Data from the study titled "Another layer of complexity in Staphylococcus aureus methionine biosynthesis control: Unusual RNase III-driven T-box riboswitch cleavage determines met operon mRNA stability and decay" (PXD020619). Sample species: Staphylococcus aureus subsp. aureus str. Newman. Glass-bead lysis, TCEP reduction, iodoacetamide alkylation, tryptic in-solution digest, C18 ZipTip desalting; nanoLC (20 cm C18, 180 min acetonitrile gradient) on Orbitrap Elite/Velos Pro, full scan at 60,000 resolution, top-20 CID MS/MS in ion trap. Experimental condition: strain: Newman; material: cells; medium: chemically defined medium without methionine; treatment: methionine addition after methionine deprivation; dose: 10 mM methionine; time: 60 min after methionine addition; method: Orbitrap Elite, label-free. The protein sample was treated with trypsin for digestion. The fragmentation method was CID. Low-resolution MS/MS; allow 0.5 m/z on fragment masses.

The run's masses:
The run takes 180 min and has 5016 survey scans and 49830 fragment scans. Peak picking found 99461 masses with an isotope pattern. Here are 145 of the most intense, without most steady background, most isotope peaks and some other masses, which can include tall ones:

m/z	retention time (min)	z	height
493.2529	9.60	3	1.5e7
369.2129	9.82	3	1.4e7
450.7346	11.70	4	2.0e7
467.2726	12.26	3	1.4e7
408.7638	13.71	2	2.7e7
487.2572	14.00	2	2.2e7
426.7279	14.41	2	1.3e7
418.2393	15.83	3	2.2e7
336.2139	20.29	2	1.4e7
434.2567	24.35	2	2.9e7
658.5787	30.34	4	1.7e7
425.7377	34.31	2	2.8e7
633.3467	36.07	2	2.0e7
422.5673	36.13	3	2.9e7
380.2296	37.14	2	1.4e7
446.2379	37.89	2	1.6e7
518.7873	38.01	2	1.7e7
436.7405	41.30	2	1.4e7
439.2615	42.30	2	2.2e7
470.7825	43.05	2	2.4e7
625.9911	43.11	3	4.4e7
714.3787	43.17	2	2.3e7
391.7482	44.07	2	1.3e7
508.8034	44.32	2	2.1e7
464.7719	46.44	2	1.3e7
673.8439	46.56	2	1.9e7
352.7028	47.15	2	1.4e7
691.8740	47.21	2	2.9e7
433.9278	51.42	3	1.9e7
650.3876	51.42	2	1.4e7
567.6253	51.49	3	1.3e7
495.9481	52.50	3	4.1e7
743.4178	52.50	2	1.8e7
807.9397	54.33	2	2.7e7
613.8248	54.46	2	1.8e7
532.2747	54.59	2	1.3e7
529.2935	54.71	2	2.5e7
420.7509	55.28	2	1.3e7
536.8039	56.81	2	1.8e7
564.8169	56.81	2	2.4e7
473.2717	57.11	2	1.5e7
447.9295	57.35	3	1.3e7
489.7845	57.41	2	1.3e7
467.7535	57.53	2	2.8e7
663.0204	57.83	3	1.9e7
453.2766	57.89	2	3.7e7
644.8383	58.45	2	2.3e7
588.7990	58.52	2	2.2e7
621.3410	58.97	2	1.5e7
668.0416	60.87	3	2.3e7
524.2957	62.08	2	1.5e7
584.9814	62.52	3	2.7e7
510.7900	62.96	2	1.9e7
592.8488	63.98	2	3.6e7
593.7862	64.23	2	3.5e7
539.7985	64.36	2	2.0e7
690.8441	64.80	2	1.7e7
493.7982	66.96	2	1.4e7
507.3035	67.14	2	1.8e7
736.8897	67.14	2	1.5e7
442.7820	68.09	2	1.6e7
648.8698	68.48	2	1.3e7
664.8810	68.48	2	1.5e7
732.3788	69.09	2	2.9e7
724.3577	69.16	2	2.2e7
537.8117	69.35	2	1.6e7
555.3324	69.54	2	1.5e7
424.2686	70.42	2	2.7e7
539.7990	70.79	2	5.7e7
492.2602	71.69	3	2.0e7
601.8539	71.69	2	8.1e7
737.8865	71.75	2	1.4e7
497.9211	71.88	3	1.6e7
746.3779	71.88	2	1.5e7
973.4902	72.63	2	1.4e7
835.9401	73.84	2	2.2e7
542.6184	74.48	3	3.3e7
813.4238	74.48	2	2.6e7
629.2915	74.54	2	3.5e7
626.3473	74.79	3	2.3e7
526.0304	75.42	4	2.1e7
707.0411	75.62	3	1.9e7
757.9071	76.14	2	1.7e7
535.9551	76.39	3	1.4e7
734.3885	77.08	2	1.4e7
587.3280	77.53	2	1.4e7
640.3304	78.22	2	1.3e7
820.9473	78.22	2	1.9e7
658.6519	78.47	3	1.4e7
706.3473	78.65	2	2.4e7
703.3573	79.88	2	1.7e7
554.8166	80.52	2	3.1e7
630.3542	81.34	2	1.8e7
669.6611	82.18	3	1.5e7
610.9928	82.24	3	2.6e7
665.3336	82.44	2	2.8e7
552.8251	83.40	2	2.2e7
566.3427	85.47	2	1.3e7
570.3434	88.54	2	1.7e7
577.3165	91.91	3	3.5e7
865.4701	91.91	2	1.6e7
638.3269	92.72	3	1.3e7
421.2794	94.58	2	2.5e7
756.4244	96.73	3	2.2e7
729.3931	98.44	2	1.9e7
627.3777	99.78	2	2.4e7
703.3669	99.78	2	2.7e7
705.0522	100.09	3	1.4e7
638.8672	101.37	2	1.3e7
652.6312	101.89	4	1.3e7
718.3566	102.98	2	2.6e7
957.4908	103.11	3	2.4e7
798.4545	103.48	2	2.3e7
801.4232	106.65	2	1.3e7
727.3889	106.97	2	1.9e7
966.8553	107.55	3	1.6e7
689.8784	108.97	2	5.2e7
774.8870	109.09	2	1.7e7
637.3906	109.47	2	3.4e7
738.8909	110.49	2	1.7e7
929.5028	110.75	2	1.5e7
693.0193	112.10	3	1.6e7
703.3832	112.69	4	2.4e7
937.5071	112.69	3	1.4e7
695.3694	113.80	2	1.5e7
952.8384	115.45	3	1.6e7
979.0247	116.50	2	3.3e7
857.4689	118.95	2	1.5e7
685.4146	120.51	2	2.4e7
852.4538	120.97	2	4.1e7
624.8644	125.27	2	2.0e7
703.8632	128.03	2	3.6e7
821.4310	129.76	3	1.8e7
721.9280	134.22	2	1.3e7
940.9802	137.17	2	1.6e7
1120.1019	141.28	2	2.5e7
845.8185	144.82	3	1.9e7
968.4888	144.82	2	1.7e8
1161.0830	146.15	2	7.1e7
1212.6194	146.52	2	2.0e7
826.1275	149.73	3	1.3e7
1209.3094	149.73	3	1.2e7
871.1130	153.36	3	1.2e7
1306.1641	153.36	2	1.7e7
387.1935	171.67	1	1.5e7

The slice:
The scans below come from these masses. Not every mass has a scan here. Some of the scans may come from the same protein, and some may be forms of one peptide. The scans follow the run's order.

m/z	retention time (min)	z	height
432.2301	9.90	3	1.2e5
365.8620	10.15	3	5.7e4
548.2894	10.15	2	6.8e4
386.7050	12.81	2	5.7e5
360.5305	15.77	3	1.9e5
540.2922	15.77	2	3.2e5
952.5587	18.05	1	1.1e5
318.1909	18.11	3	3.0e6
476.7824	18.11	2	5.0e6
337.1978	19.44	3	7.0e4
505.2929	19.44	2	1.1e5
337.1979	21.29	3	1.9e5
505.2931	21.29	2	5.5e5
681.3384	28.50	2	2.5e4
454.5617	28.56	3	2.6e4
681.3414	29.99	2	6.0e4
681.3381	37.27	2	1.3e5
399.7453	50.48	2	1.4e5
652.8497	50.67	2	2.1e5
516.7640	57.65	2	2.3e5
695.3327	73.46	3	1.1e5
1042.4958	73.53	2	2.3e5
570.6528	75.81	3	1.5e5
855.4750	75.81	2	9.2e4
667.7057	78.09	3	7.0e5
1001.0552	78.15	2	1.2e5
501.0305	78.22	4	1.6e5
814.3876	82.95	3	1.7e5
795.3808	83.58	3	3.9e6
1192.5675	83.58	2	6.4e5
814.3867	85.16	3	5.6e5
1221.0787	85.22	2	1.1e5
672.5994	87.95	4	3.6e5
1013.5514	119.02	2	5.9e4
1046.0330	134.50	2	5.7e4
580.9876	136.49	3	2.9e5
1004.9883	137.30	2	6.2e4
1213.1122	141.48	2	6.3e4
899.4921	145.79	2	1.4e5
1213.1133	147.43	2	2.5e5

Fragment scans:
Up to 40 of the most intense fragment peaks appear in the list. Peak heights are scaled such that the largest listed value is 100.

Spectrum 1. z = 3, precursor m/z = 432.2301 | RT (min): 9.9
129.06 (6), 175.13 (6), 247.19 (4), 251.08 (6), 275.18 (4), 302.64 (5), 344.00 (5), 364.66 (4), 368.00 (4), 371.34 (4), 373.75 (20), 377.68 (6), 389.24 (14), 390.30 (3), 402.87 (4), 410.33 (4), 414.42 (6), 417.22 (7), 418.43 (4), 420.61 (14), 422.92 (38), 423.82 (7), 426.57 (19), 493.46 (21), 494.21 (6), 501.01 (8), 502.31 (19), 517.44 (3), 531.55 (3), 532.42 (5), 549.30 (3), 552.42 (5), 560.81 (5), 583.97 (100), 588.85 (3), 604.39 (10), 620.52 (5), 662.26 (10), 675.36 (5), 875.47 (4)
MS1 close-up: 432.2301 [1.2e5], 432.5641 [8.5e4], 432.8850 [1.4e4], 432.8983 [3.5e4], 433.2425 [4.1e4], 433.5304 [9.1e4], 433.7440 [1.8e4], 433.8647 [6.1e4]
Proposed sequence: KYQEAASKVDR
Probability: 0.99
Protein: Large ribosomal subunit protein uL1 (rplA, A6QEJ0)
Explained peaks: 583.97 is y10^2 | 493.46 is y9-H2O^2 | 373.75 is y7^2 | 502.31 is y9^2 | 426.57 is parent-H2O^3 | 389.24 is y3 | 604.39 is y5 | 175.13 is y1 | 560.81 is b10^2 | 675.36 is y6 | 875.47 is y8 | 390.30 is y3 iso1 | 517.44 is y4 | 549.30 is b4

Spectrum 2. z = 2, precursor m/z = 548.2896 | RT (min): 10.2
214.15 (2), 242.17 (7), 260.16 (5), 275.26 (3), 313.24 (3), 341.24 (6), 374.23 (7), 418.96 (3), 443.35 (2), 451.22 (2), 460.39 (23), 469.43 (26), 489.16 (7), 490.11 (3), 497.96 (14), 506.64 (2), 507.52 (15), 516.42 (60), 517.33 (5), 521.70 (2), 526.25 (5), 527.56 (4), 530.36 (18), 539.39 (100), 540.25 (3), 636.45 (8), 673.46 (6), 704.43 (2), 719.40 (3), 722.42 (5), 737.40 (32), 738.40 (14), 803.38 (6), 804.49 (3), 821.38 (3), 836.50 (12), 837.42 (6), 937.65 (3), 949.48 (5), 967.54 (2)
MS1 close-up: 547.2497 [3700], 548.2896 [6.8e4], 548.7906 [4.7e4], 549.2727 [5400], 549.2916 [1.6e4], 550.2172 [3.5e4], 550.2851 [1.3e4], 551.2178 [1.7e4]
Proposed sequence: TGTVTM[+15.9949]DVKK
Probability: 0.99
Protein: Large ribosomal subunit protein uL1 (rplA, A6QEJ0)
Explained peaks: 539.39 is parent-H2O^2 | 737.40 is y6 | 469.43 is y8^2 | 460.39 is b5 | 497.96 is y9^2 | 738.40 is y6 iso1 | 836.50 is y7 | 636.45 is y5 | 374.23 is y3 | 242.17 is b3-H2O | 341.24 is b4-H2O | 837.42 is y7 iso1 | 803.38 is b8-H2O | 949.48 is b9 | 722.42 is b7 | 260.16 is b3 | 821.38 is b8 | 418.96 is y7^2 | 804.49 is b8-H2O iso1 | 937.65 is y8 | 719.40 is y6-H2O | 275.26 is y2 | 704.43 is b7-H2O

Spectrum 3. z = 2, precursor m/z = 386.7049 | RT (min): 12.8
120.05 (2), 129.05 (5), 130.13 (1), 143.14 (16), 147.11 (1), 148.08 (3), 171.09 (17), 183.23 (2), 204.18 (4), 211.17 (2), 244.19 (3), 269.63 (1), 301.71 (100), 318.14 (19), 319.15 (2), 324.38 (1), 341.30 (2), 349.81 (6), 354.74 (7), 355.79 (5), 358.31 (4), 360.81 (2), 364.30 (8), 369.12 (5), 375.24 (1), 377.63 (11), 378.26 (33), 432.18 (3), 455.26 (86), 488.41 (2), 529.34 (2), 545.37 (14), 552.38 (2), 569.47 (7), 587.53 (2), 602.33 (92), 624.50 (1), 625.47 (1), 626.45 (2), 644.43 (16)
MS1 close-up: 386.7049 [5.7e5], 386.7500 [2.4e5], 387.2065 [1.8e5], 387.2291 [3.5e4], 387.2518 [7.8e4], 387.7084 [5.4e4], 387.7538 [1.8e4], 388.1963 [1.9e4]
Proposed sequence: GLM[+15.9949]PNPK
Probability: 0.85
Protein: Large ribosomal subunit protein uL1 (rplA, A6QEJ0)
Explained peaks: 301.71 is y5^2 | 602.33 is y5 | 455.26 is y4 | 318.14 is b3 | 171.09 is b2 | 143.14 is a2 | 377.63 is parent-H2O^2 | 129.05 is y1-H2O | 244.19 is y2 | 626.45 is b6 | 341.30 is y3-NH3 | 147.11 is y1

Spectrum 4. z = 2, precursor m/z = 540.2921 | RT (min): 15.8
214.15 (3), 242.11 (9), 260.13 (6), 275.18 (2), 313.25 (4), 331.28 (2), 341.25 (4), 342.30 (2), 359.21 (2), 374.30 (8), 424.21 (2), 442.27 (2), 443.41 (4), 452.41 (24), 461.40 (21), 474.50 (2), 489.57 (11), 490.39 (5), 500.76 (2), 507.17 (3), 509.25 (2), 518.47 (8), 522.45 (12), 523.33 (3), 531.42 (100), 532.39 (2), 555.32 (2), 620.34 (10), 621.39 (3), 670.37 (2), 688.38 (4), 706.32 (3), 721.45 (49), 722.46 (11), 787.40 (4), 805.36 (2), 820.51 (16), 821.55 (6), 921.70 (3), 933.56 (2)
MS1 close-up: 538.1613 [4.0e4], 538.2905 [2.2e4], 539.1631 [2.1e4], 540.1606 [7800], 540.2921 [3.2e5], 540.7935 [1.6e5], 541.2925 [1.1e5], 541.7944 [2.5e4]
Compared with scan 2, this peptide measures about 15.99 Da lighter. Recurring here: scan 2's b3, y2 and y3. Moved by the same mass: that scan's b7 to 706.32, b8 to 805.36, b9 to 933.56, y5 to 620.34, y6 to 721.45.
Proposed sequence: TGTVTMDVKK
Probability: 0.99
Protein: Large ribosomal subunit protein uL1 (rplA, A6QEJ0)
Explained peaks: 531.42 is parent-H2O^2 | 721.45 is y6 | 452.41 is y8-H2O^2 | 461.40 is y8^2 | 820.51 is y7 | 489.57 is y9^2 or y4 | 722.46 is y6 iso1 | 620.34 is y5 | 242.11 is b3-H2O | 374.30 is y3 | 821.55 is y7 iso1 | 260.13 is b3 | 341.25 is b4-H2O | 787.40 is b8-H2O | 688.38 is b7-H2O | 621.39 is y5 iso1 | 706.32 is b7 | 275.18 is y2 | 805.36 is b8 | 933.56 is b9 | 442.27 is b5-H2O | 359.21 is b4

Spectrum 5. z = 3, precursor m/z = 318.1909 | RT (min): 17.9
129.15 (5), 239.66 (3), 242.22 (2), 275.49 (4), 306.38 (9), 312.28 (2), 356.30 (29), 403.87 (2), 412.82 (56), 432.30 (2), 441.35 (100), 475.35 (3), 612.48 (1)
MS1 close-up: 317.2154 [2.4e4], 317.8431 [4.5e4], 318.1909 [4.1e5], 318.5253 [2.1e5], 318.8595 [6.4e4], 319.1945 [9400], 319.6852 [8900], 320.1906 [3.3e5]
Proposed sequence: AGIVHASIGK
Probability: 0.99
Protein: Large ribosomal subunit protein uL1 (rplA, A6QEJ0)
Explained peaks: 441.35 is y9^2 | 412.82 is y8^2 | 356.30 is y7^2 | 306.38 is y6^2 | 239.66 is b5^2 | 475.35 is y5 | 242.22 is b3 | 612.48 is y6

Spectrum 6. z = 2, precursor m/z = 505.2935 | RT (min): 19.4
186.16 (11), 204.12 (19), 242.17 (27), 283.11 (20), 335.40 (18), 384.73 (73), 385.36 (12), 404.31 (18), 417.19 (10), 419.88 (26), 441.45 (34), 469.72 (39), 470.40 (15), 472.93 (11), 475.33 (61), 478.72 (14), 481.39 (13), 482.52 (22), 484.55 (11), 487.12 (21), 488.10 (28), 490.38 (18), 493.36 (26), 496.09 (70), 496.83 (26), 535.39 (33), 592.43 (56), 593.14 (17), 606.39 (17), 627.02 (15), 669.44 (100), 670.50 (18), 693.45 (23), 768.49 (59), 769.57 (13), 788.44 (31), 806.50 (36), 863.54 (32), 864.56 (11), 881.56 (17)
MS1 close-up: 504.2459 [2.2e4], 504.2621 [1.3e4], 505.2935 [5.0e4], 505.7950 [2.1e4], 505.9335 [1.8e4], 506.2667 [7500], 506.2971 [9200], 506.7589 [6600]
Compared with scan 5, the neutral mass is about 57.02 Da heavier. Recurring here: scan 5's b3 and y5. Shifted by that mass, divided by the ion's charge: that scan's y6 to 669.44, y7^2 to 384.73, y8^2 to 441.45, y9^2 to 469.72.
Proposed sequence: AGIVH[+57.0215]ASIGK
Probability: 0.90
Protein: Large ribosomal subunit protein uL1 (rplA, A6QEJ0)
Explained peaks: 669.44 is y6 | 384.73 is y7^2 | 496.09 is parent-H2O^2 | 475.33 is y5 | 768.49 is y7 | 469.72 is y9^2 | 806.50 is b8 | 441.45 is y8^2 | 535.39 is b5 | 863.54 is b9 | 242.17 is b3 | 693.45 is b7 | 204.12 is y2 | 335.40 is y6^2 | 404.31 is y4 | 670.50 is y6 iso1 | 606.39 is b6 | 881.56 is y8 | 769.57 is y7 iso1 | 186.16 is y2-H2O

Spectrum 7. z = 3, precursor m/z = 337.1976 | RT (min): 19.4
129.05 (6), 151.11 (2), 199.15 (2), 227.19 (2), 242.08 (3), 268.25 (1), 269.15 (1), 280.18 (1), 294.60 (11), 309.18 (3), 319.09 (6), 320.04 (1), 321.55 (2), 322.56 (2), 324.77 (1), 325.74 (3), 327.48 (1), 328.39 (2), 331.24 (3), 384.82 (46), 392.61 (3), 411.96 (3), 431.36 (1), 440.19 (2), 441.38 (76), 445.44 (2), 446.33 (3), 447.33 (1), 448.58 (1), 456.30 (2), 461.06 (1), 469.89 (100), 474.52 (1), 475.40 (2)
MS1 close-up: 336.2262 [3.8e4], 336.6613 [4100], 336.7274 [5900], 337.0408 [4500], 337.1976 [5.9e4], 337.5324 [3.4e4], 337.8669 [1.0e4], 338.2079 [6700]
Proposed sequence: AGIVH[+57.0215]ASIGK
Probability: 0.35
Protein: Large ribosomal subunit protein uL1 (rplA, A6QEJ0), if the peptide is right
Explained peaks: 469.89 is y9^2 | 441.38 is y8^2 | 384.82 is y7^2 | 294.60 is y8^3 or b6-H2O^2 | 242.08 is b3

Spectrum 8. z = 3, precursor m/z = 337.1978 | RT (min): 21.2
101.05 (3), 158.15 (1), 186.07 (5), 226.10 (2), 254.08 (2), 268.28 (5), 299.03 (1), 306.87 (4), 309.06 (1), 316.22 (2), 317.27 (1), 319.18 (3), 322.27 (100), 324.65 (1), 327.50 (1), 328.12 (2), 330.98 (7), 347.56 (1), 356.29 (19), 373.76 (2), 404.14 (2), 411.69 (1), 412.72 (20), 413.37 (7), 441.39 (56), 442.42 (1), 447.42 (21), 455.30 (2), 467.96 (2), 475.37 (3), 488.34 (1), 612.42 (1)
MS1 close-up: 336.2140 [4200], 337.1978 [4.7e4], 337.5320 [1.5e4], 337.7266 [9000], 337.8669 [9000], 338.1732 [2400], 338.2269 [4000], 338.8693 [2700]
Compared with scan 5, this peptide measures about 57.02 Da heavier. Recurring here: scan 5's y5, y6^2, y7^2, y8^2 and y9^2. Shifted by that mass, divided by the ion's charge: scan 5's b5^2 to 268.28.
Proposed sequence: [+57.0215]-AGIVHASIGK
Probability: 0.80
Protein: Large ribosomal subunit protein uL1 (rplA, A6QEJ0), if the peptide is right
Explained peaks: 441.39 is y9^2 | 412.72 is y8^2 | 356.29 is y7^2 | 268.28 is b5^2 | 306.87 is y6^2 | 475.37 is y5 | 101.05 is a1

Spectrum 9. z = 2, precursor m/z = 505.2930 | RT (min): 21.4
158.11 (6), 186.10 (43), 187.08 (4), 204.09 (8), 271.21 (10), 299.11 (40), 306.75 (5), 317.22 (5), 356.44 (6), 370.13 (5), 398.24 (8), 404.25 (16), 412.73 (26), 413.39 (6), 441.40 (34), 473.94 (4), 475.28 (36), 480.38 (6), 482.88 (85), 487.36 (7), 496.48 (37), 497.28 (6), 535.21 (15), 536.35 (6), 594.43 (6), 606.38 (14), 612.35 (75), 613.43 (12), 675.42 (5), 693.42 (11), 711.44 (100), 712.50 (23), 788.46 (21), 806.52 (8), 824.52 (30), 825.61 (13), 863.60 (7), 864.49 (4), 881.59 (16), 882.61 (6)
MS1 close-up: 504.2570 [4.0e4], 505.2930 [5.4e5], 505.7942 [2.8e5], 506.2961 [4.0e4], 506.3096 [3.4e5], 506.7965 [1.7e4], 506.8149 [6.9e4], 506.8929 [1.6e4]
The same precursor as scan 6, but 2 min later. A modification may sit on another residue here, which would move the fragments between the two sites. Recurring here: scan 6's b5, b6, b7, y2, y4 and y5.
Proposed sequence: [+57.0215]-AGIVHASIGK
Probability: 0.85
Protein: Large ribosomal subunit protein uL1 (rplA, A6QEJ0)
Explained peaks: 711.44 is y7 | 612.35 is y6 | 186.10 is b2 | 299.11 is b3 | 496.48 is parent-H2O^2 | 475.28 is y5 | 441.40 is y9^2 | 824.52 is y8 | 412.73 is y8^2 | 712.50 is y7 iso1 | 788.46 is b8-H2O | 404.25 is y4 | 881.59 is y9 | 535.21 is b5 | 606.38 is b6 | 825.61 is y8 iso1 | 613.43 is y6 iso1 | 693.42 is b7 | 271.21 is a3 | 806.52 is b8 or y8-H2O | 398.24 is b4 | 204.09 is y2 | 594.43 is y6-H2O | 158.11 is a2 | 356.44 is y7^2 | 536.35 is b5 iso1 | 882.61 is y9 iso1 | 370.13 is a4 | 675.42 is b7-H2O | 317.22 is y3 | 306.75 is y6^2

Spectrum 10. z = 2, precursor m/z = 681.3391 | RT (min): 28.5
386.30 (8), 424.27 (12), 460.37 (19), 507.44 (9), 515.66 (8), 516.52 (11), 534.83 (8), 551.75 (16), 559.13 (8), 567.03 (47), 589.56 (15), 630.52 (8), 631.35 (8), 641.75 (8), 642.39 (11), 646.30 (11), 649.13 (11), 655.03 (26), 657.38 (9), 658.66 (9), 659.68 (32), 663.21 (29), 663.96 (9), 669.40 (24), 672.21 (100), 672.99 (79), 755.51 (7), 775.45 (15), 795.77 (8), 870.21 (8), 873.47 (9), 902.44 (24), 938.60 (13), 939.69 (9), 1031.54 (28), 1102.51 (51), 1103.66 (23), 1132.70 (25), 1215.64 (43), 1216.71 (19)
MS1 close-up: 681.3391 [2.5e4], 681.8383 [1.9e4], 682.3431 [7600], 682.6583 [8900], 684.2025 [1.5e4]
Proposed sequence: TQH[+57.0215]YSVEEAIK
Probability: 0.90
Protein: Large ribosomal subunit protein uL1 (rplA, A6QEJ0)
Explained peaks: 672.21 is parent-H2O^2 | 1102.51 is b9 | 567.03 is y9^2 | 1215.64 is b10 | 1031.54 is b8 | 1132.70 is y9 | 902.44 is b7 | 1103.66 is b9 iso1 | 1216.71 is b10 iso1 | 460.37 is y4 | 775.45 is y7 | 938.60 is y8 | 424.27 is b3 | 516.52 is b8^2 | 657.38 is b5-NH3 | 939.69 is y8 iso1 | 755.51 is b6-H2O

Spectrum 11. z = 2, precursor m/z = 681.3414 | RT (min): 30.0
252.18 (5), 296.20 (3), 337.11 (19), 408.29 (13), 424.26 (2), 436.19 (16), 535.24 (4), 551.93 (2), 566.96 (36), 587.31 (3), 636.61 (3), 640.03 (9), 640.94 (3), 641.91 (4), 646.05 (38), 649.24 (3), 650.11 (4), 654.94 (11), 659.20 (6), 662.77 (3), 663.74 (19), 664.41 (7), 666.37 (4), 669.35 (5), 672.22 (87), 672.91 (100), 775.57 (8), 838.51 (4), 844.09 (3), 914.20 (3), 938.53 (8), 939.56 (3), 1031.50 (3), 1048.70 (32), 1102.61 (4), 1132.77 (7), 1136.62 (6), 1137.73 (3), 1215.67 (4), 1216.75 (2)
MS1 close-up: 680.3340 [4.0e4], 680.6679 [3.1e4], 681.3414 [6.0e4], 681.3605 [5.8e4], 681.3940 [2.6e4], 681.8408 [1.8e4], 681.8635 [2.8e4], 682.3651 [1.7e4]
The same precursor as scan 10. Recurring here: scan 10's b3, b8, b9, b10, y7, y8, y9 and y9^2.
Proposed sequence: TQH[+57.0215]YSVEEAIK
Probability: 0.90
Protein: Large ribosomal subunit protein uL1 (rplA, A6QEJ0)
Explained peaks: 672.22 is parent-H2O^2 | 566.96 is y9^2 | 775.57 is y7 | 938.53 is y8 | 1132.77 is y9 | 1102.61 is b9 | 1215.67 is b10 | 587.31 is b4 | 1031.50 is b8 | 939.56 is y8 iso1 | 1216.75 is b10 iso1 | 424.26 is b3

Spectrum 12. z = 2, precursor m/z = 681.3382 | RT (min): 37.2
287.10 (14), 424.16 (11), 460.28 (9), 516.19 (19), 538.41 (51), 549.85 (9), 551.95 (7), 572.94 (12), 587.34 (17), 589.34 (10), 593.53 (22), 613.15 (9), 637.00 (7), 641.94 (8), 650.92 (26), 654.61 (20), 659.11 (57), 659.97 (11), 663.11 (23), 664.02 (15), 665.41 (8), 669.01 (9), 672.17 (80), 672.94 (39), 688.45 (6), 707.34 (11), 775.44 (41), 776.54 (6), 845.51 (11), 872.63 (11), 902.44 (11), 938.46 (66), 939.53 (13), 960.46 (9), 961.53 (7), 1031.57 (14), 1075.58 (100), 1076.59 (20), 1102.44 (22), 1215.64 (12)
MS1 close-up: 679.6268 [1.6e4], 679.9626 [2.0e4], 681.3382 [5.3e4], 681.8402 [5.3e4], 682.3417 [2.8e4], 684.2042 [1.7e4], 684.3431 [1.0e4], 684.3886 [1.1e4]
Same precursor as scan 10, but 9 min later. A modification may sit on another residue here, which would move the fragments between the two sites. Recurring here: that scan's b3, b7, b8, b9, b10, y4, y7 and y8.
Proposed sequence: [+57.0215]-TQHYSVEEAIK
Probability: 0.60
Protein: Large ribosomal subunit protein uL1 (rplA, A6QEJ0), if the peptide is right
Explained peaks: 1075.58 is y9 | 672.17 is parent-H2O^2 | 938.46 is y8 | 538.41 is y9^2 | 775.44 is y7 | 1102.44 is b9 | 593.53 is y10-H2O^2 | 1076.59 is y9 iso1 | 587.34 is b4 | 287.10 is b2 | 1031.57 is b8 | 939.53 is y8 iso1 | 1215.64 is b10 | 902.44 is b7 | 424.16 is b3 | 589.34 is y5 | 460.28 is y4 | 551.95 is b9^2 | 776.54 is y7 iso1 | 688.45 is y6

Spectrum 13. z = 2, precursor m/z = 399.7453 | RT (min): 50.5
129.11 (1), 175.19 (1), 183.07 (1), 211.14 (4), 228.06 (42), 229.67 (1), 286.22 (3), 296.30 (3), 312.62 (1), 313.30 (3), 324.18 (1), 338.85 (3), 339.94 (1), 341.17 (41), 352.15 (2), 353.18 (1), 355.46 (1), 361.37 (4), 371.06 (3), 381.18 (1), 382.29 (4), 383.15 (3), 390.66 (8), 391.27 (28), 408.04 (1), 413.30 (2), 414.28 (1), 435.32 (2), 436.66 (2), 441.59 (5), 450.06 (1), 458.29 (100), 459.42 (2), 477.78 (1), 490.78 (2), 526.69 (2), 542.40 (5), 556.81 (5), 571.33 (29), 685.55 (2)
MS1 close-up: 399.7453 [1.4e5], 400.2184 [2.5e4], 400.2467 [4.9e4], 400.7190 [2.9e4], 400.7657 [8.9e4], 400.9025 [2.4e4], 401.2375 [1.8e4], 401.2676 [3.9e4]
Proposed sequence: LNIPSVR
Probability: 0.99
Protein: GTP cyclohydrolase 1 type 2 homolog (SAV1559, P67272)
Explained peaks: 458.29 is y4 | 228.06 is b2 | 341.17 is b3 | 571.33 is y5 | 390.66 is parent-H2O^2 | 361.37 is y3 | 211.14 is b2-NH3 | 313.30 is a3 | 286.22 is y5^2 | 685.55 is y6 | 459.42 is y4 iso1

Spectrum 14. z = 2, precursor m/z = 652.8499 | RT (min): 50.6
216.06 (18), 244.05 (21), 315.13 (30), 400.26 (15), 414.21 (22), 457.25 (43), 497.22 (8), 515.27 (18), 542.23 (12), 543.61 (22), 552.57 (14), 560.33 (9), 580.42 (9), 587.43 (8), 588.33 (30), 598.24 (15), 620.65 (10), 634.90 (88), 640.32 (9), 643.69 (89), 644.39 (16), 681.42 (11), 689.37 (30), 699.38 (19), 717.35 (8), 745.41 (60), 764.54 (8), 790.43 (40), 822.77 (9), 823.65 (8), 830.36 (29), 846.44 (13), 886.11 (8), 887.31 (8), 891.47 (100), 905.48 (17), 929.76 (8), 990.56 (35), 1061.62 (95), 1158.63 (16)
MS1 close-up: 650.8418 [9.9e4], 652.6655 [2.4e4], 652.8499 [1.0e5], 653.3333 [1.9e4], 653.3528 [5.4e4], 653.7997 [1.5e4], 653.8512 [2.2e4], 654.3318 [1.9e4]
Proposed sequence: [+57.0215]-SVAVTTTMGPGVK
Probability: 0.65
Protein: Large ribosomal subunit protein uL1 (rplA, A6QEJ0), if the peptide is right
Explained peaks: 891.47 is y9 | 1061.62 is y11 | 643.69 is parent-H2O^2 | 457.25 is y5 | 790.43 is y8 | 990.56 is y10 | 315.13 is b3 | 588.33 is y6 | 689.37 is y7 | 830.36 is b8-H2O | 414.21 is b4 | 244.05 is b2 | 699.38 is b7-H2O | 216.06 is a2 | 515.27 is b5 | 905.48 is b9 | 1158.63 is b12 | 400.26 is y4 | 598.24 is b6-H2O | 717.35 is b7 | 497.22 is b5-H2O

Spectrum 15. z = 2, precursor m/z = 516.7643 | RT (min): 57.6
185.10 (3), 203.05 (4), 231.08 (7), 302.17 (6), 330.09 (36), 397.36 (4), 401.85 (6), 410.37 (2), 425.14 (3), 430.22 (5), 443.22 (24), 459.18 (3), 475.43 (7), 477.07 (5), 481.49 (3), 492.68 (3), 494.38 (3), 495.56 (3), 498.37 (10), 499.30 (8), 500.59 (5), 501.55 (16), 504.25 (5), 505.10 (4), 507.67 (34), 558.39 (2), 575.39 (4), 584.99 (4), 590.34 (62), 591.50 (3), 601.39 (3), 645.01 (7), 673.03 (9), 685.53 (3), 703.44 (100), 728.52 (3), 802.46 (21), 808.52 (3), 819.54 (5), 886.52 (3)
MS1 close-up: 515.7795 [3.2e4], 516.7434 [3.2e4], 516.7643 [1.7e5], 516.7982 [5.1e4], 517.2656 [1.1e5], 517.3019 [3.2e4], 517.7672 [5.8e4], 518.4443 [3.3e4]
Proposed sequence: DDVIDTLNK
Probability: 0.50
Also possible: DVDIDTLNK, 0.25
The order of two neighbouring residues is in doubt.
Explained peaks, assuming the first: 703.44 is y6 | 590.34 is y5 | 330.09 is b3 | 507.67 is parent-H2O^2 | 443.22 is b4 | 802.46 is y7 | 231.08 is b2 | 475.43 is y4 | 302.17 is a3 | 401.85 is y7^2 | 203.05 is a2 | 886.52 is b8 | 591.50 is y5 iso1 | 425.14 is b4-H2O | 558.39 is b5

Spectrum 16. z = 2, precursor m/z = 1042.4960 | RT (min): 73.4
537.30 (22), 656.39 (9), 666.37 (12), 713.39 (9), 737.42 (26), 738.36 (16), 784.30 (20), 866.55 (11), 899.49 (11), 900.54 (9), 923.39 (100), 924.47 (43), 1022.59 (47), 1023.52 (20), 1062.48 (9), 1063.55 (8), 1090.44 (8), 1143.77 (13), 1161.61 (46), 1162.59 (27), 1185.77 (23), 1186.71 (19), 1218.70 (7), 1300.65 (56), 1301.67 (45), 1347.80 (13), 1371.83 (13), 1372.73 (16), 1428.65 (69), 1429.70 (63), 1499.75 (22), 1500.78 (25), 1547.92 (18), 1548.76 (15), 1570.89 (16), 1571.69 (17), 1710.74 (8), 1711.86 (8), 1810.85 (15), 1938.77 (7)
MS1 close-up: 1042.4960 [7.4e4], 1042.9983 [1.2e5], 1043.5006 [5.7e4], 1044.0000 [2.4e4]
Proposed sequence: IAEAEAAGADYVGEAEYVQK
Probability: 0.99
Protein: Large ribosomal subunit protein uL1 (rplA, A6QEJ0)
Explained peaks: 923.39 is y8 | 1428.65 is y13 | 1429.70 is y13 iso1 | 1300.65 is y11 | 1022.59 is y9 | 1161.61 is b12 | 1301.67 is y11 iso1 | 924.47 is y8 iso1 | 1162.59 is b12 iso1 | 737.42 is y6 | 1500.78 is y14 iso1 | 1185.77 is y10 | 1499.75 is y14 | 537.30 is y4 | 1023.52 is y9 iso1 | 784.30 is b9 | 1186.71 is y10 iso1 | 1547.92 is b16 | 1571.69 is y15 iso1 | 738.36 is y6 iso1 | 1570.89 is y15 | 1548.76 is b16 iso1 | 1371.83 is y12 | 1143.77 is b12-H2O | 1347.80 is b14 | 666.37 is y5 | 866.55 is y7 | 899.49 is b10 | 656.39 is b7 | 713.39 is b8 | 1062.48 is b11 | 1710.74 is b17 | 1711.86 is b17 iso1 | 1218.70 is b13

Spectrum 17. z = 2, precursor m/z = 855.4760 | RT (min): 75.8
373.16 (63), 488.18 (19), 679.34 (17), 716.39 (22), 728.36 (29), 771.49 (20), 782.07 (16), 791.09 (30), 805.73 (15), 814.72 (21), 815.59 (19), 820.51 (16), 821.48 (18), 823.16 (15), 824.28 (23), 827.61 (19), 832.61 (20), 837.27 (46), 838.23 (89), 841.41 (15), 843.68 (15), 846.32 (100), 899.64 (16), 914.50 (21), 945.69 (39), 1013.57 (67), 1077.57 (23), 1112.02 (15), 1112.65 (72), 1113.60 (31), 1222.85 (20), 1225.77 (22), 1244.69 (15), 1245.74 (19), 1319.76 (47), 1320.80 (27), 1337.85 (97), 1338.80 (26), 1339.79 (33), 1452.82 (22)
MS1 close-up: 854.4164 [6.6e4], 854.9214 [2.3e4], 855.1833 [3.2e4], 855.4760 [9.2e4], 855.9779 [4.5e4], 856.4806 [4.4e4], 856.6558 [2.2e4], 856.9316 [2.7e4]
Proposed sequence: EKLNIVNQGLLDPEK
Probability: 0.99
Protein: UPF0435 protein SAV1880 (SAV1880, Q99T01)
Explained peaks: 846.32 is parent-H2O^2 | 1337.85 is b12 | 1112.65 is y10 | 1013.57 is y9 | 373.16 is y3 | 1319.76 is b12-H2O | 1339.79 is y12 | 1113.60 is y10 iso1 | 791.09 is y14^2 | 1338.80 is b12 iso1 | 1225.77 is y11 | 1452.82 is y13 | 771.49 is y7 | 1222.85 is b11 | 488.18 is y4 | 679.34 is b6-H2O | 782.07 is y14-H2O^2 | 899.64 is y8

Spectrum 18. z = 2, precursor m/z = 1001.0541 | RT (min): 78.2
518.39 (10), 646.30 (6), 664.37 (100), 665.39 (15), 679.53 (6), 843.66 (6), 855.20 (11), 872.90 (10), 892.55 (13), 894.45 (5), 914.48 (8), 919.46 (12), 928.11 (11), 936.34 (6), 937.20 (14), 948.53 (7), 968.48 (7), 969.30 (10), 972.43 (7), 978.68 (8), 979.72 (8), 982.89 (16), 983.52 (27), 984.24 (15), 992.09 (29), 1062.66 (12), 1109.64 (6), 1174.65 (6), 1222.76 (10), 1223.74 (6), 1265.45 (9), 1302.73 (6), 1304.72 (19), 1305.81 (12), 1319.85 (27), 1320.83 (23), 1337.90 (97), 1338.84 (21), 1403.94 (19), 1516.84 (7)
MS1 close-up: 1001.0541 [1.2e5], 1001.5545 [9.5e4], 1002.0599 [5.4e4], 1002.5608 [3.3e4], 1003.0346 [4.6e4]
Compared with scan 17, the neutral mass is about 291.16 Da heavier. The peaks in common include scan 17's b11 and b12. Moved by the same mass: scan 17's y3 to 664.37 (y5 here), y7 to 1062.66 (y9 here), y9 to 1304.72 (y11 here), y10 to 1403.94 (y12 here), y11 to 1516.84 (y13 here).
Proposed sequence: EKLNIVNQGLLDPEKYK
Probability: 0.99
Protein: UPF0435 protein SAV1880 (SAV1880, Q99T01)
Explained peaks: 664.37 is y5 | 1337.90 is b12 | 992.09 is parent-H2O^2 | 1319.85 is b12-H2O | 1338.84 is b12 iso1 | 1403.94 is y12 | 1304.72 is y11 | 665.39 is y5 iso1 | 892.55 is y7 | 1062.66 is y9 | 1305.81 is y11 iso1 | 1222.76 is b11 | 978.68 is b9-H2O | 1516.84 is y13 | 679.53 is b6-H2O | 1223.74 is b11 iso1 | 646.30 is y5-H2O | 1109.64 is b10

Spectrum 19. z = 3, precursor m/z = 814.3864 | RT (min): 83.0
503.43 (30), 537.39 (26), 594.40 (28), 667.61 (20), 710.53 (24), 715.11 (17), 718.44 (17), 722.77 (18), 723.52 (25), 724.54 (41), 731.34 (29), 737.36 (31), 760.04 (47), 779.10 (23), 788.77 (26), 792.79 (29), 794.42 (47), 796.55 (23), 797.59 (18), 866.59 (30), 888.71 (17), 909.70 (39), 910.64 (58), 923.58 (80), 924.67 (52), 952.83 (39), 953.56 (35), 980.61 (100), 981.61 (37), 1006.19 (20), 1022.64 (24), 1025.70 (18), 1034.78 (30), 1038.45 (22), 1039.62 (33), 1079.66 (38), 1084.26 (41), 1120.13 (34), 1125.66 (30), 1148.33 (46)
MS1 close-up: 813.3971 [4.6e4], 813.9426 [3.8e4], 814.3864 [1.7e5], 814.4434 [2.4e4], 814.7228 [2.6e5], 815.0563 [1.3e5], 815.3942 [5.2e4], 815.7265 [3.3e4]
Proposed sequence: not identified

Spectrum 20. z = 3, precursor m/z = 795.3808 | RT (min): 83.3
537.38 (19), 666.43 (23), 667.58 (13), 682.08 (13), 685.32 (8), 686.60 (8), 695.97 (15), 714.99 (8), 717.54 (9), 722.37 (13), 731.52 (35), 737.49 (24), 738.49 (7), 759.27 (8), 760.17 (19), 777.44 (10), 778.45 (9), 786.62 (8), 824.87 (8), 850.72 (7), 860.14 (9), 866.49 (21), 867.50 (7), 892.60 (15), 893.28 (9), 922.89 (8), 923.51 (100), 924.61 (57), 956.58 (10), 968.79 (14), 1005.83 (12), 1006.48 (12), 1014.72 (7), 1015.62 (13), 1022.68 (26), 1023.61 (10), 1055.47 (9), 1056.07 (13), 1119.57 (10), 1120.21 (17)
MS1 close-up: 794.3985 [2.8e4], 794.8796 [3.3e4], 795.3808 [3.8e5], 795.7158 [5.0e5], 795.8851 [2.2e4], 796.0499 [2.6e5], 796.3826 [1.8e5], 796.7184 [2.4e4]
Against scan 16, this peptide measures about 300.14 Da heavier. Shared peaks include that scan's y4, y5, y6, y7, y8 and y9. Moved by the same mass: scan 16's b7 to 956.58 (b10 here).
Proposed sequence: GDKIAEAEAAGADYVGEAEYVQK
Probability: 0.99
Protein: Large ribosomal subunit protein uL1 (rplA, A6QEJ0)
Explained peaks: 923.51 is y8 | 731.52 is b15^2 | 1022.68 is y9 | 737.49 is y6 | 666.43 is y5 | 866.49 is y7 | 537.38 is y4 | 760.17 is b16^2 | 667.58 is y5 iso1 | 682.08 is b14^2 | 722.37 is b15-H2O^2 | 1119.57 is b22^2 | 1023.61 is y9 iso1 | 956.58 is b10 | 860.14 is b18^2 | 1055.47 is b21^2 | 685.32 is b7 | 686.60 is y12^2 | 824.87 is b17^2 | 714.99 is y13^2 | 738.49 is y6 iso1 | 850.72 is y16^2

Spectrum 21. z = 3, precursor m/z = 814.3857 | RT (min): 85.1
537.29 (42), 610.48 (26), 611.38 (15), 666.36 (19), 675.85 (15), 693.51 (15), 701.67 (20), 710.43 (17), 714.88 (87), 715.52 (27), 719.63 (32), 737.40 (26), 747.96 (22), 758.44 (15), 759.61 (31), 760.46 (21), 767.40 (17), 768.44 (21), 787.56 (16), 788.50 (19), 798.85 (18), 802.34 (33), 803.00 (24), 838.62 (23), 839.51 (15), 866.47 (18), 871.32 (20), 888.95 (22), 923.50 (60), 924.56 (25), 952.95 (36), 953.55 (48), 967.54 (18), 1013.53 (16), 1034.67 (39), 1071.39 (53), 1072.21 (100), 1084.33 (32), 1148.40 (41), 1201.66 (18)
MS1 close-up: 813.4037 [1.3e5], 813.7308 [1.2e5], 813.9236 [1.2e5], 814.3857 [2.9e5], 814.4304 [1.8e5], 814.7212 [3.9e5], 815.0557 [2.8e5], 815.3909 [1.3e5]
Proposed sequence: [+57.0215]-GDKIAEAEAAGADYVGEAEYVQK
Probability: 0.35
Also possible: GDK[+57.0215]IAEAEAAGADYVGEAEYVQK, 0.10; GD[+57.0215]KIAEAEAAGADYVGEAEYVQK, 0.05; GDKIAEAE[+57.0215]AAGADYVGEAEYVQK, 0.05
The peaks do not settle the modification site.
Protein: Large ribosomal subunit protein uL1 (rplA, A6QEJ0), if the peptide is right
Explained peaks, assuming the first: 714.88 is y13^2 | 923.50 is y8 | 537.29 is y4 | 1148.40 is b22^2 | 1034.67 is b20^2 | 952.95 is b19^2 | 1084.33 is b21^2 | 759.61 is b15^2 | 737.40 is y6 | 924.56 is y8 iso1 | 871.32 is b8 | 788.50 is b16^2 | 666.36 is y5 | 866.47 is y7 | 710.43 is b14^2 | 1013.53 is b10

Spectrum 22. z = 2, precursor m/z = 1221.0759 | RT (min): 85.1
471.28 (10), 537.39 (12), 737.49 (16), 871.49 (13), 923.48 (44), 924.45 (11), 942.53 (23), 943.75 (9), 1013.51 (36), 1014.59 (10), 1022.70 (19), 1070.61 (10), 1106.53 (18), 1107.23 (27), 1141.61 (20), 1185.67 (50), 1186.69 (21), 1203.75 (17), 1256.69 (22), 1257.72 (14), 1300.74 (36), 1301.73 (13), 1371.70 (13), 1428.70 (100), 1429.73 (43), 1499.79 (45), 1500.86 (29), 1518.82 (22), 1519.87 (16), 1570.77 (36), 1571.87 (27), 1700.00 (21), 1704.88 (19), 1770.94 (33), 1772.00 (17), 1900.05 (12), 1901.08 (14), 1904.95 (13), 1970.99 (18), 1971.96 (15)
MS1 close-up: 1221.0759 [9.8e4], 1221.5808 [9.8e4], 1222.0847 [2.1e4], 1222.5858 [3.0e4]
Relative to scan 20, this peptide measures about 57.02 Da heavier. The peaks in common include that scan's y4, y6, y8 and y9. Moved by the same mass: that scan's b10 to 1013.51.
Proposed sequence: [+57.0215]-GDKIAEAEAAGADYVGEAEYVQK
Probability: 0.70
Protein: Large ribosomal subunit protein uL1 (rplA, A6QEJ0), if the peptide is right
Explained peaks: 1428.70 is y13 | 1185.67 is y10 | 1499.79 is y14 | 923.48 is y8 | 1429.73 is y13 iso1 | 1300.74 is y11 | 1570.77 is y15 | 1013.51 is b10 | 1770.94 is y17 | 1500.86 is y14 iso1 | 1571.87 is y15 iso1 | 942.53 is b9 | 1256.69 is b13 | 1518.82 is b15 | 1186.69 is y10 iso1 | 1700.00 is y16 | 1141.61 is b12 | 1704.88 is b17 | 1022.70 is y9 | 1106.53 is y21^2 | 1970.99 is y19 | 1772.00 is y17 iso1 | 737.49 is y6 | 1519.87 is b15 iso1 | 1971.96 is y19 iso1 | 1257.72 is b13 iso1 | 1901.08 is y18 iso1 | 1904.95 is b19 | 1301.73 is y11 iso1 | 1371.70 is y12 | 871.49 is b8 | 537.39 is y4 | 1900.05 is y18 | 1014.59 is b10 iso1 | 471.28 is b4 | 1070.61 is b11

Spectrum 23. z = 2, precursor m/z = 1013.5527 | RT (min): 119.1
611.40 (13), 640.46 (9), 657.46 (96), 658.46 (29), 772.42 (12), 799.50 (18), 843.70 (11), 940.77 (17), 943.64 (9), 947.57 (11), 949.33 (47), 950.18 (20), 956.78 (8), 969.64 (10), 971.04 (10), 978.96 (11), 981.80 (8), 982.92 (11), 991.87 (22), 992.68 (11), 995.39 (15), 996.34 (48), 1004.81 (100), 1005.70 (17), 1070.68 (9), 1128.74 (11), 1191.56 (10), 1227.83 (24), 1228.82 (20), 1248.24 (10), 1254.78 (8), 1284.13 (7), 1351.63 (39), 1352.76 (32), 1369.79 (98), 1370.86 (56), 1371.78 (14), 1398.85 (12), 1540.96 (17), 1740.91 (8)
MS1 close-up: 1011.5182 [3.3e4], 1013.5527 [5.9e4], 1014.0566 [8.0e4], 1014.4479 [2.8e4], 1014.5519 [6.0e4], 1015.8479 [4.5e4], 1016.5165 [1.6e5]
Proposed sequence: ERLSPSEVTAIADALGQLR
Probability: 0.99
Protein: UPF0435 protein SAV1880 (SAV1880, Q99T01)
Explained peaks: 1004.81 is parent-H2O^2 | 1369.79 is b13 | 657.46 is y6 | 1370.86 is b13 iso1 | 949.33 is y18^2 | 658.46 is y6 iso1 | 1227.83 is y12 | 1228.82 is y12 iso1 | 799.50 is b7 | 1540.96 is y15 | 772.42 is y7 | 1128.74 is y11 | 843.70 is y8 | 640.46 is y6-NH3 | 1070.68 is b10 | 956.78 is y9 | 1740.91 is y17 | 1254.78 is b12

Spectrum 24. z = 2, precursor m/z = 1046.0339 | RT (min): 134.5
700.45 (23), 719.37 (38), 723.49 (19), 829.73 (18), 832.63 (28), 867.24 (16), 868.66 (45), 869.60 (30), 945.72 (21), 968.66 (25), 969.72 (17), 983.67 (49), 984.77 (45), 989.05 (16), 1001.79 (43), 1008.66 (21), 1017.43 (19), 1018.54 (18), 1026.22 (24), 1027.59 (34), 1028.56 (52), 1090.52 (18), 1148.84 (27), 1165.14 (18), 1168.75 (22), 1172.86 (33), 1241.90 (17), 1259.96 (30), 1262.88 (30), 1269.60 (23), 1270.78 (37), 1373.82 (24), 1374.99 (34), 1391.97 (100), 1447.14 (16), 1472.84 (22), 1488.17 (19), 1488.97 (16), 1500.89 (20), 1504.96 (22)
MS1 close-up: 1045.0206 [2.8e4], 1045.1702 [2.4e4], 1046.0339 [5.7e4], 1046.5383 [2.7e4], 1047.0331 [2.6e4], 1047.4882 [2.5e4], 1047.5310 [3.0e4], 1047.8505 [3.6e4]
Proposed sequence: TDEQLIENFNTLQDVLAK
Probability: 0.85
Protein: Large ribosomal subunit protein uL1 (rplA, A6QEJ0)
Explained peaks: 1391.97 is y12 | 1001.79 is y9 | 1262.88 is y11 | 1148.84 is y10 | 1373.82 is y12-H2O | 700.45 is b6 | 1504.96 is y13

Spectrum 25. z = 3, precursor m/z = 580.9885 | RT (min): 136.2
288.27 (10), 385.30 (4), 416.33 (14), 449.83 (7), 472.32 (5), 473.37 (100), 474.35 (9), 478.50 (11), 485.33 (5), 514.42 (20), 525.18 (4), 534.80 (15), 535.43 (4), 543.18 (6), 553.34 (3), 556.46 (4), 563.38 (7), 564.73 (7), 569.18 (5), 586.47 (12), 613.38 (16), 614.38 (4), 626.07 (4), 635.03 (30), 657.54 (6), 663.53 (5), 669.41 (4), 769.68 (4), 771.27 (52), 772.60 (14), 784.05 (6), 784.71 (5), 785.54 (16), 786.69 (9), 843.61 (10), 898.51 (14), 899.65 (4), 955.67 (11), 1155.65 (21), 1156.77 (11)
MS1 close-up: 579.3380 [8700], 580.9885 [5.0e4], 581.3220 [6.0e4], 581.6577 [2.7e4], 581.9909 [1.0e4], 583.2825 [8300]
Relative to scan 23, the neutral mass is about 285.15 Da lighter. The peaks in common include that scan's y6, y7 and y8. Shifted by that mass: that scan's b10 to 785.54 (b8 here).
Proposed sequence: LSPSEVTAIADALGQLR
Probability: 0.99
Protein: UPF0435 protein SAV1880 (SAV1880, Q99T01)
Explained peaks: 473.37 is y4 | 771.27 is y15^2 | 635.03 is b13^2 | 1155.65 is b12 | 514.42 is b5 or y10^2 | 785.54 is b8 | 613.38 is b6 | 772.60 is y7 | 416.33 is y3 | 898.51 is b9 | 586.47 is y5 | 1156.77 is b12 iso1 | 288.27 is y2 | 843.61 is y8 | 474.35 is y4 iso1 | 786.69 is b8 iso1 | 449.83 is b9^2 | 784.05 is b16^2 | 657.54 is y6 | 485.33 is b10^2 | 663.53 is b14^2 | 385.30 is b4 | 626.07 is b13-H2O^2 | 899.65 is b9 iso1

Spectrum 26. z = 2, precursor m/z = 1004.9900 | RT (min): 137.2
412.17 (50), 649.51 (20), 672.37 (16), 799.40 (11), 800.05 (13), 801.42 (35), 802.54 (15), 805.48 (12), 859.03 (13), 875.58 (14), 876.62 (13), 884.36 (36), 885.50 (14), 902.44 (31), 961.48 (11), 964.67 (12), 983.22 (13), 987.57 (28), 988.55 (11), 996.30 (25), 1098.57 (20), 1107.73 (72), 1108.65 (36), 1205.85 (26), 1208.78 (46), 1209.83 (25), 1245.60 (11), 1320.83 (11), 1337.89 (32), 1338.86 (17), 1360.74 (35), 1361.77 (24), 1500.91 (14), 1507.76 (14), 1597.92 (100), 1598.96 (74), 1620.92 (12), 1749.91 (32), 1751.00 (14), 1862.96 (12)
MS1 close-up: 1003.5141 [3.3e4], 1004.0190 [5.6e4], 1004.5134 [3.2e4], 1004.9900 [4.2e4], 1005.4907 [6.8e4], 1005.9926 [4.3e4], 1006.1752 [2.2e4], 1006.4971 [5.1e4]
Proposed sequence: [-17.0265]-QYHPYETPVFDFIEIK
Probability: 0.99
Protein: GTP cyclohydrolase 1 type 2 homolog (SAV1559, P67272)
Explained peaks: 1597.92 is y13 | 1598.96 is y13 iso1 | 1107.73 is y9 | 412.17 is b3 | 1208.78 is y10 | 884.36 is b7-H2O | 1108.65 is y9 iso1 | 1360.74 is b11 | 801.42 is b6 | 1749.91 is b14 | 1337.89 is y11 | 902.44 is b7 | 996.30 is parent-H2O^2 | 1209.83 is y10 iso1 | 1361.77 is b11 iso1 | 1098.57 is b9 | 649.51 is y5 | 1338.86 is y11 iso1 | 672.37 is b5 | 802.54 is b6 iso1 | 1751.00 is b14 iso1 | 1507.76 is b12 | 1500.91 is y12 | 875.58 is b14^2 | 859.03 is y14-H2O^2 | 1862.96 is b15 | 1620.92 is b13 | 1320.83 is y11-NH3 | 1245.60 is b10 | 799.40 is y13^2

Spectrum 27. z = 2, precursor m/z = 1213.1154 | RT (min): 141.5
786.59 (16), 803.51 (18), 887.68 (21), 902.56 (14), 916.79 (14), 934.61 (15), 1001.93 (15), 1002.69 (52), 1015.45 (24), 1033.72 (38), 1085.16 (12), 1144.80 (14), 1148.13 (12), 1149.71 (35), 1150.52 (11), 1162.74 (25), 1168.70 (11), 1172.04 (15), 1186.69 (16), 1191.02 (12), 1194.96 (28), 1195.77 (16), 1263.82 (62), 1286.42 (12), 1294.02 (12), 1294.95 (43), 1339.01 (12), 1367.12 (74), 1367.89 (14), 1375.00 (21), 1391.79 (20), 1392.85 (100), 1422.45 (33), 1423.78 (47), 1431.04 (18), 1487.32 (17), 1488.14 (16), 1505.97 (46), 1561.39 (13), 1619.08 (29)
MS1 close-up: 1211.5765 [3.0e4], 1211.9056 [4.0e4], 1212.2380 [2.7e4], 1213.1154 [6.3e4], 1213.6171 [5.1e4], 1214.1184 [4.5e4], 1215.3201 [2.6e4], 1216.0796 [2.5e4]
Proposed sequence: VSFTDEQLIENFN[+0.9840]TLQDVLAK
Probability: 0.85
Protein: Large ribosomal subunit protein uL1 (rplA, A6QEJ0)
Explained peaks: 1392.85 is y12 | 1263.82 is y11 | 1002.69 is y9 | 1423.78 is b12 | 1505.97 is y13 | 1033.72 is b9 | 1149.71 is y10 | 1619.08 is y14 | 1162.74 is b10 | 887.68 is y8 | 786.59 is y7 | 1144.80 is b10-H2O | 902.56 is b8-H2O | 1150.52 is y10 iso1

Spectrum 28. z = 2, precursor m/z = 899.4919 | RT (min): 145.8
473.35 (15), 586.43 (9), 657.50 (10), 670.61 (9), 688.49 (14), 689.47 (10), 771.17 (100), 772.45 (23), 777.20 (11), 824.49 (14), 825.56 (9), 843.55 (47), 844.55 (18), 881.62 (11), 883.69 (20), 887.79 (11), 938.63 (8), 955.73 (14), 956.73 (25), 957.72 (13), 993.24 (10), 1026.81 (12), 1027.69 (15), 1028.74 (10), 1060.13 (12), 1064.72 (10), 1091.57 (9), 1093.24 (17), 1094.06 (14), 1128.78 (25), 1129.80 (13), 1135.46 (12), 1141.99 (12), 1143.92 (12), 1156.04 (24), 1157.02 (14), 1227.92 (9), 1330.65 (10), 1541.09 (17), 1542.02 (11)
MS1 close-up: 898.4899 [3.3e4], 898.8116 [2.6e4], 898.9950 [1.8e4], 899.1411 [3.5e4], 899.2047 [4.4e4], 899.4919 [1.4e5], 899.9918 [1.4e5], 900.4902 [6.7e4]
Compared with scan 25, the neutral mass is about 57.03 Da heavier. Recurring here: scan 25's y4, y5, y6, y7, y8 and y15^2. Moved by the same mass: scan 25's b6 to 670.61, b9 to 955.73.
Proposed sequence: [+57.0215]-LSPSEVTAIADALGQLR
Probability: 0.70
Protein: UPF0435 protein SAV1880 (SAV1880, Q99T01), if the peptide is right
Explained peaks: 771.17 is y15^2 | 843.55 is y8 | 956.73 is y9 | 1128.78 is y11 | 772.45 is y7 | 844.55 is y8 iso1 | 1541.09 is y15 | 473.35 is y4 | 1027.69 is y10 | 824.49 is b8-H2O | 955.73 is b9 | 1129.80 is y11 iso1 | 957.72 is y9 iso1 | 1026.81 is b10 | 1542.02 is y15 iso1 | 1028.74 is y10 iso1 | 657.50 is y6 | 670.61 is b6 | 825.56 is b8-H2O iso1 | 1227.92 is y12 | 586.43 is y5

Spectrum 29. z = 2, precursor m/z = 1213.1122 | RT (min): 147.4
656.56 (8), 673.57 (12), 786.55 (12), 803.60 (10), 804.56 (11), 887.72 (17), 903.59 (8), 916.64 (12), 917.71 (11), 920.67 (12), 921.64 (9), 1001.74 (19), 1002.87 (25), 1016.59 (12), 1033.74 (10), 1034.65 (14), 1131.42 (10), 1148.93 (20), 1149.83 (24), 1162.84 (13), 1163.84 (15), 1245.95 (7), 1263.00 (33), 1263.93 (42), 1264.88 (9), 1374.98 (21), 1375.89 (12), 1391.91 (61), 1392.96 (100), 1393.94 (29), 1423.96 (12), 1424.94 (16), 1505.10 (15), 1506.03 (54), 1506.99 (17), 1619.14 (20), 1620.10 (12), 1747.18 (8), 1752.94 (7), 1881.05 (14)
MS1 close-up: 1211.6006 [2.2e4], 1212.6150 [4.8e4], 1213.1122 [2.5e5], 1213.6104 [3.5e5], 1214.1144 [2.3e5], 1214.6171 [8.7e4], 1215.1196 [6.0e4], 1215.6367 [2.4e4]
Proposed sequence: VSFTDEQLIENFN[+0.9840]TLQDVLAK
Probability: 0.50
Also possible: VSFTDEQLIEN[+0.9840]FNTLQDVLAK, 0.45
The peaks do not settle the modification site.
Protein: Large ribosomal subunit protein uL1 (rplA, A6QEJ0)
Explained peaks, assuming the first: 1392.96 is y12 | 1506.03 is y13 | 1263.93 is y11 | 1393.94 is y12 iso1 | 1002.87 is y9 | 1149.83 is y10 | 1374.98 is y12-H2O | 1619.14 is y14 | 1506.99 is y13 iso1 | 887.72 is y8 | 1163.84 is y20^2 | 1881.05 is b16 | 1162.84 is b10 | 1620.10 is y14 iso1 | 920.67 is b8 | 673.57 is y6 | 1423.96 is b12 | 1016.59 is b9-NH3 | 786.55 is y7 | 1033.74 is b9 | 921.64 is b8 iso1 | 1264.88 is y11 iso1 | 1747.18 is y15 | 903.59 is b8-NH3 | 656.56 is y6-NH3 | 1245.95 is y11-H2O | 1752.94 is b15

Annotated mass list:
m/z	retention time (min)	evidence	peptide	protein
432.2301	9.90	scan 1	KYQEAASKVDR	rplA
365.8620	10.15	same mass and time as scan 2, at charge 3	TGTVTM[+15.9949]DVKK	rplA
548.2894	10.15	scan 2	TGTVTM[+15.9949]DVKK	rplA
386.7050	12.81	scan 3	GLM[+15.9949]PNPK	rplA
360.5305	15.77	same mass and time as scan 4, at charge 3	TGTVTMDVKK	rplA
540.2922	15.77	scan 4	TGTVTMDVKK	rplA
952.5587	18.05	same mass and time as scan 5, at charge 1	AGIVHASIGK	rplA
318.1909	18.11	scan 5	AGIVHASIGK	rplA
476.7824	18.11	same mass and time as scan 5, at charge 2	AGIVHASIGK	rplA
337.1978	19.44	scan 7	AGIVH[+57.0215]ASIGK (only a guess)	rplA, if the peptide is right
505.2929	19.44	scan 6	AGIVH[+57.0215]ASIGK	rplA
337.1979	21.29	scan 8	[+57.0215]-AGIVHASIGK (uncertain)	rplA, if the peptide is right
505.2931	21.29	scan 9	[+57.0215]-AGIVHASIGK	rplA
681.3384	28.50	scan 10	TQH[+57.0215]YSVEEAIK	rplA
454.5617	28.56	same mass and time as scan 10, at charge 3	TQH[+57.0215]YSVEEAIK	rplA
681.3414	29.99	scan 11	TQH[+57.0215]YSVEEAIK	rplA
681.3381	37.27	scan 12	[+57.0215]-TQHYSVEEAIK (uncertain)	rplA, if the peptide is right
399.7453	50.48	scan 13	LNIPSVR	SAV1559
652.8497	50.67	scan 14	[+57.0215]-SVAVTTTMGPGVK (uncertain)	rplA, if the peptide is right
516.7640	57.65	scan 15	DDVIDTLNK (uncertain)	-
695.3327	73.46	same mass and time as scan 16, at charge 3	IAEAEAAGADYVGEAEYVQK	rplA
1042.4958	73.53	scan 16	IAEAEAAGADYVGEAEYVQK	rplA
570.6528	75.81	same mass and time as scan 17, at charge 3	EKLNIVNQGLLDPEK	SAV1880
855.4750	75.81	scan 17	EKLNIVNQGLLDPEK	SAV1880
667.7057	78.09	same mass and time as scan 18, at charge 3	EKLNIVNQGLLDPEKYK	SAV1880
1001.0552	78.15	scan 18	EKLNIVNQGLLDPEKYK	SAV1880
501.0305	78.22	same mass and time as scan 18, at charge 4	EKLNIVNQGLLDPEKYK	SAV1880
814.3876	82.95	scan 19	no label	-
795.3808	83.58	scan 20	GDKIAEAEAAGADYVGEAEYVQK	rplA
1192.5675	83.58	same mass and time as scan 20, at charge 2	GDKIAEAEAAGADYVGEAEYVQK	rplA
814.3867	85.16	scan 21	[+57.0215]-GDKIAEAEAAGADYVGEAEYVQK (only a guess)	rplA, if the peptide is right
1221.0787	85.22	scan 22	[+57.0215]-GDKIAEAEAAGADYVGEAEYVQK (uncertain)	rplA, if the peptide is right
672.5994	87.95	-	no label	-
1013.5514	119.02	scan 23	ERLSPSEVTAIADALGQLR	SAV1880
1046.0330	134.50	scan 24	TDEQLIENFNTLQDVLAK	rplA
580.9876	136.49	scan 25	LSPSEVTAIADALGQLR	SAV1880
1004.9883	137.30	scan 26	[-17.0265]-QYHPYETPVFDFIEIK	SAV1559
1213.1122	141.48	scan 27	VSFTDEQLIENFN[+0.9840]TLQDVLAK	rplA
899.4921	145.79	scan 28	[+57.0215]-LSPSEVTAIADALGQLR (uncertain)	SAV1880, if the peptide is right
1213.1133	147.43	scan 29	VSFTDEQLIENFN[+0.9840]TLQDVLAK (site uncertain)	rplA

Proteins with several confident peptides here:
- Scans 1, 2, 3, 4, 5, 6, 9, 10, 11, 16, 20, 24, 27 and 29: 9 peptides of Large ribosomal subunit protein uL1 (rplA, A6QEJ0). These scans cover residues 7-28, 81-103, 135-151 and 168-198 of its 230 residues. Scans 7, 8, 12, 14, 21 and 22 may belong here too.
- Scans 13 and 26: 2 peptides of GTP cyclohydrolase 1 type 2 homolog (SAV1559, P67272). These scans cover residues 216-231 and 261-267 of its 366 residues.
- Scans 17, 18, 23 and 25: 4 peptides of UPF0435 protein SAV1880 (SAV1880, Q99T01). These scans cover residues 14-30 and 48-66 of its 68 residues. Scan 28 may belong here too.